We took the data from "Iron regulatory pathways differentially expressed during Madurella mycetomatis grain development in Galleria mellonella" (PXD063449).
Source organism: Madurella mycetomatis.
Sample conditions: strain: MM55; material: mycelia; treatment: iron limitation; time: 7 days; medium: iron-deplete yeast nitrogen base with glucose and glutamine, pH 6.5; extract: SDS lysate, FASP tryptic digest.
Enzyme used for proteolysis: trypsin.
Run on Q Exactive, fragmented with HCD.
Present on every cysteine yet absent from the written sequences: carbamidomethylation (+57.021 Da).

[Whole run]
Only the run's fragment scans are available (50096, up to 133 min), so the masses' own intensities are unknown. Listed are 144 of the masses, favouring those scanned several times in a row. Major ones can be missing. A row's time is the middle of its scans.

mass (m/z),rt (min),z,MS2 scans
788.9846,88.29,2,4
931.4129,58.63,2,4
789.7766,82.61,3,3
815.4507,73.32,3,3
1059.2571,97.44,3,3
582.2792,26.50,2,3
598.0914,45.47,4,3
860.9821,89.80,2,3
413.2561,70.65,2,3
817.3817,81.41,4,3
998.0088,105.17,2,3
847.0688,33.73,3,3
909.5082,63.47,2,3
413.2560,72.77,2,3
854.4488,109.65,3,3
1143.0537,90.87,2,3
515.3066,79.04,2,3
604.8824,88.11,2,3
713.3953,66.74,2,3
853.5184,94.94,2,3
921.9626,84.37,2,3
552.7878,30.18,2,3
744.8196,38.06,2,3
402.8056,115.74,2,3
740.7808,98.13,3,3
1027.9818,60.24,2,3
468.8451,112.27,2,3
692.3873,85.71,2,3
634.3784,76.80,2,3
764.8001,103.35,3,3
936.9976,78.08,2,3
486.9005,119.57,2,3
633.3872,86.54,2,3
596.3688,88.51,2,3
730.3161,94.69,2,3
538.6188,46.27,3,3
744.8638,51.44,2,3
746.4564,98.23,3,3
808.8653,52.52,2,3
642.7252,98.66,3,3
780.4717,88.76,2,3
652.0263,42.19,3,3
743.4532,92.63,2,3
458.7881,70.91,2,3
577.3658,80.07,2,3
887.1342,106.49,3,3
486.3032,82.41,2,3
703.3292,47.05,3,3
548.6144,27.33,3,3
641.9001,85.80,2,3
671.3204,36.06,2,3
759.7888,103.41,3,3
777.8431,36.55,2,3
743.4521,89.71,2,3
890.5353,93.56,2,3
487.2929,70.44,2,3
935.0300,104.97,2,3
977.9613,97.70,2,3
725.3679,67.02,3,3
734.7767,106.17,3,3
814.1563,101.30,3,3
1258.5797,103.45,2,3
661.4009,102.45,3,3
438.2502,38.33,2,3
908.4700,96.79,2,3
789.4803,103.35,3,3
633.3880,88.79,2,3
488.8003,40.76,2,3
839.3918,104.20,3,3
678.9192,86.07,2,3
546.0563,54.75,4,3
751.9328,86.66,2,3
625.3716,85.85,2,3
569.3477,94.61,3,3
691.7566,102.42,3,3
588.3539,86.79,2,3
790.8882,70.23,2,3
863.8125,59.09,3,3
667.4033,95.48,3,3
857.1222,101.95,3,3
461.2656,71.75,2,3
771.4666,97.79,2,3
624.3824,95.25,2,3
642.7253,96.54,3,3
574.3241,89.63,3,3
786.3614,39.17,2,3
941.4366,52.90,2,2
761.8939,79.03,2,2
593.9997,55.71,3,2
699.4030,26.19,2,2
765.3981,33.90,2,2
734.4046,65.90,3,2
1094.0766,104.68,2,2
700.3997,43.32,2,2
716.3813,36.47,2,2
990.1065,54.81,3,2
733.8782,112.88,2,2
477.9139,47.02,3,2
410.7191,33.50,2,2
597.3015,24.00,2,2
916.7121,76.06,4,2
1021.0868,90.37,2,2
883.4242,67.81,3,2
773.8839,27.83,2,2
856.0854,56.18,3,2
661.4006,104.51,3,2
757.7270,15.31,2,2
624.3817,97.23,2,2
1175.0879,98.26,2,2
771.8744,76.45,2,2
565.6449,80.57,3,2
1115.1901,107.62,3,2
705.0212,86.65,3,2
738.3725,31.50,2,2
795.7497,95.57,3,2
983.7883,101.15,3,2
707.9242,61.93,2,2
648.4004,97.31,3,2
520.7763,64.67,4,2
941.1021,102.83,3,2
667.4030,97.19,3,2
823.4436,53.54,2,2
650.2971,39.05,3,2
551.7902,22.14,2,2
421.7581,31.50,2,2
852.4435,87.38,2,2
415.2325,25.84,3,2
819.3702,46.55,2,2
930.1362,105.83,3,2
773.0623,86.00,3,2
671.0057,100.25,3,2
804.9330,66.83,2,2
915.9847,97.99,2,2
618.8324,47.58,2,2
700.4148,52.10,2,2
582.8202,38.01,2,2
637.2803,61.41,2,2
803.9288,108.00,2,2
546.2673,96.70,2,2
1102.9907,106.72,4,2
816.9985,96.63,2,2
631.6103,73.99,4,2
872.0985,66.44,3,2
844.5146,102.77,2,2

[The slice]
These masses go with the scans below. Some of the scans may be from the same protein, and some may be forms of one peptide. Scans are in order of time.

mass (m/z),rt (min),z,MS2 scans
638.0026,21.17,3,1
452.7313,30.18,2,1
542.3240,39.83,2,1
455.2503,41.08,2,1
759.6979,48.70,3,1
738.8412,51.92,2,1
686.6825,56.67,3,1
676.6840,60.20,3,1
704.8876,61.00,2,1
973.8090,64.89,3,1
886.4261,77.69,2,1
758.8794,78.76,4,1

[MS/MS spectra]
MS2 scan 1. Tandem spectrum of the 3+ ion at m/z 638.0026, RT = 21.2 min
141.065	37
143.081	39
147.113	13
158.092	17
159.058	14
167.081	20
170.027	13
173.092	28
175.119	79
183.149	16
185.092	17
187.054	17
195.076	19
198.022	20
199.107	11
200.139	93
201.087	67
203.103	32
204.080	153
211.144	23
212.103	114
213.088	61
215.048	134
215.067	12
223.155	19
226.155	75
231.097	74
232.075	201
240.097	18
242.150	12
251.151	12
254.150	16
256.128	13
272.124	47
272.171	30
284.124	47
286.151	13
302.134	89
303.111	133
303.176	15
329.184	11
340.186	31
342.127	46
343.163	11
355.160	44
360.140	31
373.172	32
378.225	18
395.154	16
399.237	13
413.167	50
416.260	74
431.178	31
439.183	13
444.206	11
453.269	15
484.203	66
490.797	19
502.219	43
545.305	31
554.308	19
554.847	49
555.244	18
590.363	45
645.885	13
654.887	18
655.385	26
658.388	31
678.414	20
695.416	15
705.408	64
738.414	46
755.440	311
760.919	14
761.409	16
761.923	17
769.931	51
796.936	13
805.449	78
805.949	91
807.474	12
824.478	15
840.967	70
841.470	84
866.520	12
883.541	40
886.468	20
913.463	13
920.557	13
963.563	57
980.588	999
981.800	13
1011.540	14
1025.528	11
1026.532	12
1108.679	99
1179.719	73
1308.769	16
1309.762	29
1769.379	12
Top candidate: ACAAETEAKPKPLELQR (confidence 99%)
Source protein: Fatty acid synthase subunit beta (MMYC01_208574, A0A175W241)
Labelled peaks:
175.119  y1
303.176  y2
416.260  y3
545.305  y4
658.388  y5
755.440  y6
378.225  y6++
883.541  y7
980.588  y8
490.797  y8++
1108.679  y9
554.847  y9++
1179.719  y10
590.363  y10++
1308.769  y11
654.887  y11++
705.408  y12++
769.931  y13++
805.449  y14++
840.967  y15++
232.075  b2
303.111  b3
158.092  y1-NH3
286.151  y2-NH3
399.237  y3-NH3
738.414  y6-NH3
963.563  y8-NH3
645.885  y11-H2O++
760.919  y13-H2O++
761.409  y13-NH3++
796.936  y14-NH3++
204.080  a2
143.081  internal AA
173.092  internal AE-CO
183.149  internal PL-CO
200.139  internal AK
201.087  internal AE
203.103  internal ET-CO
211.144  internal PL
213.088  internal ET-H2O
226.155  internal KP
231.097  internal ET
242.150  internal LQ
272.124  internal AAE
284.124  internal AET-H2O
302.134  internal AET
329.184  internal EAK
340.186  internal PLE
342.127  internal ETE-H2O
360.140  internal ETE
373.172  internal AAET
431.178  internal AETE
453.269  internal PLEL
678.414  internal PKPLEL
655.385  y11++ M+1
805.949  y14++ M+1
841.470  y15++ M+1

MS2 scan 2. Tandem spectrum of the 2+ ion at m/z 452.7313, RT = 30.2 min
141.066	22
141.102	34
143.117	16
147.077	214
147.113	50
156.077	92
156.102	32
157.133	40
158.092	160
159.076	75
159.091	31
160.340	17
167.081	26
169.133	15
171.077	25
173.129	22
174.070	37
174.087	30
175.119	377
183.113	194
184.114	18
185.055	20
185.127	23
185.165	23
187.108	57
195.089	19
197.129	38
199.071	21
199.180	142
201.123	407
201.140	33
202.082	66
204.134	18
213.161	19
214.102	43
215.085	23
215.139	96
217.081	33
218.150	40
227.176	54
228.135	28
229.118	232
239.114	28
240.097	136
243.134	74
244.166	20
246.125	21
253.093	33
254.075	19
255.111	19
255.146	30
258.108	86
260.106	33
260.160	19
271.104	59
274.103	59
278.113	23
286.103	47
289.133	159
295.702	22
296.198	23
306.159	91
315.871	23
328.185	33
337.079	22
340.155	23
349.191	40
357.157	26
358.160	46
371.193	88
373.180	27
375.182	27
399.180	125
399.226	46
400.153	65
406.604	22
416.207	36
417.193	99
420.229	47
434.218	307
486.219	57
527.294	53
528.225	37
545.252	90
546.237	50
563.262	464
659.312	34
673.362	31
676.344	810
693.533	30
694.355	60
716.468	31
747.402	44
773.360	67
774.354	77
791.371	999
Top candidate: IDIEQMR (confidence 99%)
Source protein: Fatty acid synthase subunit beta (MMYC01_208574, A0A175W241)
Labelled peaks:
175.119  y1
306.159  y2
434.218  y3
563.262  y4
676.344  y5
791.371  y6
229.118  b2
158.092  y1-NH3
289.133  y2-NH3
416.207  y3-H2O
417.193  y3-NH3
545.252  y4-H2O
546.237  y4-NH3
659.312  y5-NH3
773.360  y6-H2O
201.123  a2
215.139  internal IE-CO
240.097  internal EQ-H2O
243.134  internal IE
258.108  internal EQ
260.106  internal QM
358.160  internal DIE
371.193  internal IEQ
486.219  internal DIEQ

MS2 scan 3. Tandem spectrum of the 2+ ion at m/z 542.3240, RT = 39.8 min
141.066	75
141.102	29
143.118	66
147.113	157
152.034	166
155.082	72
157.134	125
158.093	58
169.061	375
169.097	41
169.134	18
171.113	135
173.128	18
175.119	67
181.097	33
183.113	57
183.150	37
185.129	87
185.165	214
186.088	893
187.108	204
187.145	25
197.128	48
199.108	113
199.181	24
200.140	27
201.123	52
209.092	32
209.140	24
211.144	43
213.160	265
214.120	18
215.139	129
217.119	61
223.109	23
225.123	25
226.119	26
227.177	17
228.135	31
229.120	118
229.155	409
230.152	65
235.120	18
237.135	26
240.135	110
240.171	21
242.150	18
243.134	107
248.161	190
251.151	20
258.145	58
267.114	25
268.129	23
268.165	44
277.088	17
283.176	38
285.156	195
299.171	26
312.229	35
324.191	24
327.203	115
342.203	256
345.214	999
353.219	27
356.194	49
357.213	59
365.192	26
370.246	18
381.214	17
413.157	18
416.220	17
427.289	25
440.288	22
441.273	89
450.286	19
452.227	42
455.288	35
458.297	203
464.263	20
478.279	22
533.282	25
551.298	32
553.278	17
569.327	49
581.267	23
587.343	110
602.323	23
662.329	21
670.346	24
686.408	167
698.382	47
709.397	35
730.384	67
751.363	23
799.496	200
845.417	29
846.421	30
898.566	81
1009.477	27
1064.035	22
Top candidate: GQVLVELPTK (confidence 99%)
Source protein: Fatty acid synthase subunit beta (MMYC01_208574, A0A175W241)
Labelled peaks:
147.113  y1
248.161  y2
345.214  y3
458.297  y4
587.343  y5
686.408  y6
799.496  y7
898.566  y8
186.088  b2
285.156  b3
230.152  y2-H2O
327.203  y3-H2O
440.288  y4-H2O
441.273  y4-NH3
569.327  y5-H2O
169.061  b2-NH3
268.129  b3-NH3
381.214  b4-NH3
158.093  a2
171.113  internal PT-CO
181.097  internal PT-H2O
183.150  internal LP-CO
185.165  internal VL-CO
199.108  internal PT
200.140  internal QV-CO
201.123  internal VE-CO
211.144  internal LP
213.160  internal VL
215.139  internal EL-CO
225.123  internal EL-H2O
228.135  internal QV
229.120  internal VE
243.134  internal EL
312.229  internal VLV
324.191  internal LVE-H2O
342.203  internal LVE
455.288  internal LVEL

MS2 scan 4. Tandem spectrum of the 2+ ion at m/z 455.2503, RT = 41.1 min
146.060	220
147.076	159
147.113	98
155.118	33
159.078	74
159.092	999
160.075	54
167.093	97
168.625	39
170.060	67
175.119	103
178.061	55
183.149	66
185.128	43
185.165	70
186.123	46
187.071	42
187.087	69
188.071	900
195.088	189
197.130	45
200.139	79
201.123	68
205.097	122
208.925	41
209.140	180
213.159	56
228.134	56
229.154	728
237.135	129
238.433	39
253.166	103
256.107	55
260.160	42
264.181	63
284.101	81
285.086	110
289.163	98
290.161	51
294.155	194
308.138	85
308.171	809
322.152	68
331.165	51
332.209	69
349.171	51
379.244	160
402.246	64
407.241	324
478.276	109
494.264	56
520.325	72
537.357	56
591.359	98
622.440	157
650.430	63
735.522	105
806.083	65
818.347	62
Top candidate: IGHVLANW (confidence 98%)
Source protein: Fatty acid synthase subunit beta (MMYC01_208574, A0A175W241)
Labelled peaks:
205.097  y1
308.171  b3
407.241  b4
520.325  b5
591.359  b6
187.087  y1-H2O
290.161  b3-H2O
379.244  a4
294.155  internal GHV
159.092  imm W

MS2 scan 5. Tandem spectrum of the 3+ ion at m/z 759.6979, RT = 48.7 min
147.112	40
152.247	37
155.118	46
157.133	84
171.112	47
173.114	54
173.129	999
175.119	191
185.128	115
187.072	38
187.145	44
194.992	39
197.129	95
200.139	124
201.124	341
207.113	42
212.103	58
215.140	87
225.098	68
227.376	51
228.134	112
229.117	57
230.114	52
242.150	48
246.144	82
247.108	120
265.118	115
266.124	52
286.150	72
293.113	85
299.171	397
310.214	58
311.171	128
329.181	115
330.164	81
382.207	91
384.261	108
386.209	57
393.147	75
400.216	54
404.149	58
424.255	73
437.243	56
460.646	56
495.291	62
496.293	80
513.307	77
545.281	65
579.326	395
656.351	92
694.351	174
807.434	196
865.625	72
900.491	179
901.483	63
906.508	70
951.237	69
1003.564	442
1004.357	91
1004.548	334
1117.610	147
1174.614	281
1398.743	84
Top candidate: TVEYEAGESHGNPVIDYLQR (confidence 99%)
Source protein: Fatty acid synthase subunit beta (MMYC01_208574, A0A175W241)
Labelled peaks:
175.119  y1
579.326  y4
694.351  y5
807.434  y6
906.508  y7
1003.564  y8
1117.610  y9
1174.614  y10
656.351  y11++
201.124  b2
330.164  b3
286.150  y2-NH3
173.129  a2
187.072  internal GE
197.129  internal PV
212.103  internal NP
225.098  internal SH
229.117  internal VE
242.150  internal LQ
265.118  internal EY-CO
293.113  internal EY
310.214  internal PVI
311.171  internal NPV
424.255  internal NPVI

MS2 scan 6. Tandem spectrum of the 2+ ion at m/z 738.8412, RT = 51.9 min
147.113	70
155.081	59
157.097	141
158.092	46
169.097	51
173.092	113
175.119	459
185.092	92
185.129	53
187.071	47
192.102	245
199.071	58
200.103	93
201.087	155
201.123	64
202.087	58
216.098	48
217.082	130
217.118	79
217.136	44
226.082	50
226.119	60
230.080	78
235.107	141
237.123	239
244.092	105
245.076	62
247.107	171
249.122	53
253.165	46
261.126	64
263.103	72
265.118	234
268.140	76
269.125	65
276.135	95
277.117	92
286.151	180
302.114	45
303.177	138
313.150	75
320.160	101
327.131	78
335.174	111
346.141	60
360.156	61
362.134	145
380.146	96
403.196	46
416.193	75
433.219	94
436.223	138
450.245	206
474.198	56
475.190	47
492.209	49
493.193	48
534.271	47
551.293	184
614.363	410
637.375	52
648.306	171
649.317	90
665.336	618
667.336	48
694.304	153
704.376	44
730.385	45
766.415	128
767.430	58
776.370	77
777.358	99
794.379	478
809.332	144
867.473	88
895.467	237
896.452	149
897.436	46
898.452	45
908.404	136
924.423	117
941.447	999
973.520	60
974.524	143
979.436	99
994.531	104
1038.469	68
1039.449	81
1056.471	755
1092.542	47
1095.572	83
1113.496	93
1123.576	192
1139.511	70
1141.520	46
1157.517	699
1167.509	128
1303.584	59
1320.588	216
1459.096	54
Top candidate: GVYTDFENTFQR (confidence 99%)
Source protein: Fatty acid synthase subunit beta (MMYC01_208574, A0A175W241)
Labelled peaks:
175.119  y1
303.177  y2
450.245  y3
551.293  y4
665.336  y5
794.379  y6
941.447  y7
1056.471  y8
1157.517  y9
1320.588  y10
157.097  b2
320.160  b3
158.092  y1-NH3
286.151  y2-NH3
433.219  y3-NH3
534.271  y4-NH3
648.306  y5-NH3
776.370  y6-H2O
777.358  y6-NH3
924.423  y7-NH3
1038.469  y8-H2O
1039.449  y8-NH3
1139.511  y9-H2O
403.196  b4-H2O
199.071  internal TD-H2O
216.098  internal NT
217.082  internal TD
226.082  internal EN-H2O
235.107  internal DF-CO
237.123  internal YT-CO
244.092  internal EN
247.107  internal YT-H2O
249.122  internal TF
263.103  internal DF
265.118  internal YT
276.135  internal FQ
277.117  internal FE
362.134  internal YTD-H2O
380.146  internal YTD
492.209  internal FENT
493.193  internal TDFE

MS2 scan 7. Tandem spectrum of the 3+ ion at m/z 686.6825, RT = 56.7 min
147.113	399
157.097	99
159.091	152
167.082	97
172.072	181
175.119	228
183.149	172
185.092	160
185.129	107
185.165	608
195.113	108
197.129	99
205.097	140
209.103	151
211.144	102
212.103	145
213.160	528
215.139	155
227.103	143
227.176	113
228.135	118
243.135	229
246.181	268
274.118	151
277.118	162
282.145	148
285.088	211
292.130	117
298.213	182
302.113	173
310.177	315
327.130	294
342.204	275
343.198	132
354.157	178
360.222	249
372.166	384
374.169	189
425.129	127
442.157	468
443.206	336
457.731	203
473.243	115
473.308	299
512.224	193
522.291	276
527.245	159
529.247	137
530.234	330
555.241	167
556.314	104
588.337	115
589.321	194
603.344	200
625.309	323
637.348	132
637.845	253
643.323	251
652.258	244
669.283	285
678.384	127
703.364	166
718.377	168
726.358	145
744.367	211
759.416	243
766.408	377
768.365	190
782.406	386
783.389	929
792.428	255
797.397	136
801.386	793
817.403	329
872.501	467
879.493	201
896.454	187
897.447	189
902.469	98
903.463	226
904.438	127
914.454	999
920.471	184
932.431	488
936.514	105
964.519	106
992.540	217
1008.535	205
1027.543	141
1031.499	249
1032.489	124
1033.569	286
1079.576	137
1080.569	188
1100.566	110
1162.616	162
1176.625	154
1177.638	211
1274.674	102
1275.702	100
Top candidate: SFHASLTGMVLPNDDLNVK (confidence 99%)
Source protein: Fatty acid synthase subunit beta (MMYC01_208574, A0A175W241)
Labelled peaks:
147.113  y1
246.181  y2
360.222  y3
473.308  y4
588.337  y5
703.364  y6
817.403  y7
914.454  y8
457.731  y8++
1027.543  y9
372.166  b3
443.206  b4
530.234  b5
643.323  b6
744.367  b7
801.386  b8
932.431  b9
1031.499  b10
343.198  y3-NH3
896.454  y8-H2O
903.463  y17-H2O++
354.157  b3-H2O
512.224  b5-H2O
625.309  b6-H2O
726.358  b7-H2O
783.389  b8-H2O
904.438  a9
327.130  internal PND
442.157  internal PNDD
555.241  internal PNDDL
669.283  internal PNDDLN

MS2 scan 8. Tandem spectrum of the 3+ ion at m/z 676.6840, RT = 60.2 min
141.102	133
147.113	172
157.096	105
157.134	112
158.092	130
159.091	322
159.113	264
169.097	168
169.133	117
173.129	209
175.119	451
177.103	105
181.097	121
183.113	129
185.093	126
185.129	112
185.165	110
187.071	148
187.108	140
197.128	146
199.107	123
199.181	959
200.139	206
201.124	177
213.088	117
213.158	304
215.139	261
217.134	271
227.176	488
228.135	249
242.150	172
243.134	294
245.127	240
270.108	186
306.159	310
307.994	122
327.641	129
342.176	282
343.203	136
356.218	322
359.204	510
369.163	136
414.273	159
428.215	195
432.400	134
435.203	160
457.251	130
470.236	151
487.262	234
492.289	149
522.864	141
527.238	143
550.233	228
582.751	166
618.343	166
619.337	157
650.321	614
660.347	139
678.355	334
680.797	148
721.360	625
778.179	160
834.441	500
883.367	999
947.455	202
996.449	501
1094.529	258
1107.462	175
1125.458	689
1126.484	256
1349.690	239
Top candidate: none found

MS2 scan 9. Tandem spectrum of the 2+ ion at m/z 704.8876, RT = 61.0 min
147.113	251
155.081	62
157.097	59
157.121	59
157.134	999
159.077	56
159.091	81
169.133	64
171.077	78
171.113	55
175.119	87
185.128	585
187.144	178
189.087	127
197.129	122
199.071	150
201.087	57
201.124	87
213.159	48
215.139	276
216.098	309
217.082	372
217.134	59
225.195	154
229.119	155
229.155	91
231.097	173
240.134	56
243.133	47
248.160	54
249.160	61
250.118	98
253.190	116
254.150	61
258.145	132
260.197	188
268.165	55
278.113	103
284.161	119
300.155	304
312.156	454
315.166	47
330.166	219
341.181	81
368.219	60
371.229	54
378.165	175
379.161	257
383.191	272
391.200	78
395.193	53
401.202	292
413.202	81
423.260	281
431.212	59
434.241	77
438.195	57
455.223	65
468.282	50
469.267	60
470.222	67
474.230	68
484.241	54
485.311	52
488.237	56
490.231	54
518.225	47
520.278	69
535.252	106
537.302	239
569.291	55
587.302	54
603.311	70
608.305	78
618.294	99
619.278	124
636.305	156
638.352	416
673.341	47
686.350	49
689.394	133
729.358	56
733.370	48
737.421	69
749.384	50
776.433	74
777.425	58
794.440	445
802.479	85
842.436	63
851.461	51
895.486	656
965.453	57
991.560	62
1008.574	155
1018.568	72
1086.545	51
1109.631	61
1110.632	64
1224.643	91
Top candidate: ALDTLTGVTNYLK (confidence 99%)
Source protein: Fatty acid synthase subunit beta (MMYC01_208574, A0A175W241)
Labelled peaks:
147.113  y1
260.197  y2
423.260  y3
537.302  y4
638.352  y5
737.421  y6
794.440  y7
895.486  y8
1008.574  y9
1224.643  y11
185.128  b2
300.155  b3
401.202  b4
520.278  y4-NH3
776.433  y7-H2O
383.191  b4-H2O
157.134  a2
157.097  internal GV
159.077  internal TG
187.144  internal TL-CO
189.087  internal DT-CO
197.129  internal TL-H2O
199.071  internal DT-H2O
201.124  internal VT
215.139  internal TL
216.098  internal TN
217.082  internal DT
229.119  internal LD
240.134  internal TGV-H2O
250.118  internal NY-CO
258.145  internal TGV
278.113  internal NY
312.156  internal LDT-H2O
315.166  internal VTN
330.166  internal LDT
371.229  internal LTGV
379.161  internal TNY
391.200  internal NYL
431.212  internal DTLT

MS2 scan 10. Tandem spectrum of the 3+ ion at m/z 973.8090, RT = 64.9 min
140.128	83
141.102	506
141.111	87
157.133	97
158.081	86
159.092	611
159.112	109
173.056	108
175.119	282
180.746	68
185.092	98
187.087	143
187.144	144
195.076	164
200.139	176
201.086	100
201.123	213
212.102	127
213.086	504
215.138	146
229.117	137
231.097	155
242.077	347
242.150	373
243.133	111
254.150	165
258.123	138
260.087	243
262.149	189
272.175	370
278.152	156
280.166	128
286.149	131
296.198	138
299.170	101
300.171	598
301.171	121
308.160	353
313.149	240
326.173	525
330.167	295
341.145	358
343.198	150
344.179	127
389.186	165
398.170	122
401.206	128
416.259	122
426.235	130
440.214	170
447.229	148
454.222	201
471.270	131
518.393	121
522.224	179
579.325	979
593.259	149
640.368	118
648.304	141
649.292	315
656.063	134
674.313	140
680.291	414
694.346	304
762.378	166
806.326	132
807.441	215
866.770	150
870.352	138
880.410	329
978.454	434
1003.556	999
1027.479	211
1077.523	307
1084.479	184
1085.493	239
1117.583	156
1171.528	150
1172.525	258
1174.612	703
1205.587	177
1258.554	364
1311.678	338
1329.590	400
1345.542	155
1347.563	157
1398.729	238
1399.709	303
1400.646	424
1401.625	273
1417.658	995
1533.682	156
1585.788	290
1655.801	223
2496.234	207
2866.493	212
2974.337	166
Top candidate: ETIQVATVEYEAGESHGNPVIDYLQR selected as M+1 (confidence 99%)
Source protein: Fatty acid synthase subunit beta (MMYC01_208574, A0A175W241)
Labelled peaks:
175.119  y1
416.259  y3
579.325  y4
694.346  y5
807.441  y6
1003.556  y8
1117.583  y9
1174.612  y10
1311.678  y11
1398.729  y12
1655.801  y15
231.097  b2
344.179  b3
286.149  y2-NH3
213.086  b2-H2O
326.173  b3-H2O
454.222  b4-H2O
299.170  internal QVA
330.167  internal TVE
343.198  internal TIQ

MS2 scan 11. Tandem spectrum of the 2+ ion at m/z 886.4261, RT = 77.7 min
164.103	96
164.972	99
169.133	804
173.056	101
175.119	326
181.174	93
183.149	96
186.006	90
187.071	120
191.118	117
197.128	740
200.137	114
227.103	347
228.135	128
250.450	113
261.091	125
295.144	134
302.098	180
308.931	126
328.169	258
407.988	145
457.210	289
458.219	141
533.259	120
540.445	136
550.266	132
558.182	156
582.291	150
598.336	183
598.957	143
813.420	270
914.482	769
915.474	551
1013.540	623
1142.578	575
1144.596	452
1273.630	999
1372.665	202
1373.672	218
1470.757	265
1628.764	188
Top candidate: DGEPVMEVTSQFLYR selected as M+1 (confidence 99%)
Source protein: Fatty acid synthase subunit beta (MMYC01_208574, A0A175W241)
Labelled peaks:
175.119  y1
598.336  y4
813.420  y6
914.482  y7
1013.540  y8
1142.578  y9
1273.630  y10
173.056  b2
302.098  b3
328.169  internal PVM
457.210  internal EPVM

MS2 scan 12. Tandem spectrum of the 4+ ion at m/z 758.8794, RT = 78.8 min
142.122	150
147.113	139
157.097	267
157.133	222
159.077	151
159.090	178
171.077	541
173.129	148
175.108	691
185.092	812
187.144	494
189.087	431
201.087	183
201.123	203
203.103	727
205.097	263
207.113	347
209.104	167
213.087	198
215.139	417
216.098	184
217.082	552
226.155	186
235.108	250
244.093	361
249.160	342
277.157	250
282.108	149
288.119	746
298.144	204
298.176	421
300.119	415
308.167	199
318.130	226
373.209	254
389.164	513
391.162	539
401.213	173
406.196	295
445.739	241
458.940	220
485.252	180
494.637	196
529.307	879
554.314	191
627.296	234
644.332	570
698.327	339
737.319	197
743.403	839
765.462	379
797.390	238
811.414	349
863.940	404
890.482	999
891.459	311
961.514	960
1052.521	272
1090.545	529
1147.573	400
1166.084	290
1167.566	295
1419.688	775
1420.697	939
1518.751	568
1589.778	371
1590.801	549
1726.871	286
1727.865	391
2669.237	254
Top candidate: TTITSEAINEFVHAVGNTGEAFVDRPEK (confidence 99%)
Source protein: Fatty acid synthase subunit beta (MMYC01_208574, A0A175W241)
Labelled peaks:
147.113  y1
373.209  y3
529.307  y4
644.332  y5
743.403  y6
890.482  y7
445.739  y7++
961.514  y8
1090.545  y9
1147.573  y10
1419.688  y13
1518.751  y14
1589.778  y15
1726.871  y16
863.940  y16++
203.103  b2
185.092  b2-H2O
298.176  b3-H2O
175.108  a2
157.097  internal VG
159.077  internal TG
171.077  internal TS-H2O
187.144  internal TI-CO
189.087  internal TS
201.087  internal EA
209.104  internal HA
215.139  internal TI
216.098  internal NT
217.082  internal SE
244.093  internal NE
288.119  internal SEA
300.119  internal TSE-H2O
318.130  internal TSE
389.164  internal TSEA
391.162  internal NEF
1420.697  y13 M+1
1727.865  y16 M+1

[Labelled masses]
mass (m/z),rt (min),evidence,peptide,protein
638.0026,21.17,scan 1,ACAAETEAKPKPLELQR,Fatty acid synthase subunit beta (A0A175W241)
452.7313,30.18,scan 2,IDIEQMR,Fatty acid synthase subunit beta (A0A175W241)
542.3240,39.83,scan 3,GQVLVELPTK,Fatty acid synthase subunit beta (A0A175W241)
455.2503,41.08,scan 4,IGHVLANW,Fatty acid synthase subunit beta (A0A175W241)
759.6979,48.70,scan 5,TVEYEAGESHGNPVIDYLQR,Fatty acid synthase subunit beta (A0A175W241)
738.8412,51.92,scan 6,GVYTDFENTFQR,Fatty acid synthase subunit beta (A0A175W241)
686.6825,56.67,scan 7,SFHASLTGMVLPNDDLNVK,Fatty acid synthase subunit beta (A0A175W241)
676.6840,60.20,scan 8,unlabelled,-
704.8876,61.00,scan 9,ALDTLTGVTNYLK,Fatty acid synthase subunit beta (A0A175W241)
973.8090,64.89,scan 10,ETIQVATVEYEAGESHGNPVIDYLQR selected as M+1,Fatty acid synthase subunit beta (A0A175W241)
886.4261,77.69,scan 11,DGEPVMEVTSQFLYR selected as M+1,Fatty acid synthase subunit beta (A0A175W241)
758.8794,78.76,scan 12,TTITSEAINEFVHAVGNTGEAFVDRPEK,Fatty acid synthase subunit beta (A0A175W241)

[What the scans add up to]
- Scans 1, 2, 3, 4, 5, 6, 7, 9, 10, 11 and 12: 11 peptides of Fatty acid synthase subunit beta (MMYC01_208574, A0A175W241). These scans cover residues 1308-1335, 1417-1443, 1508-1543, 1631-1649, 1932-1944, 1948-1954, 1972-1988 and 2064-2071 of its 2123 residues.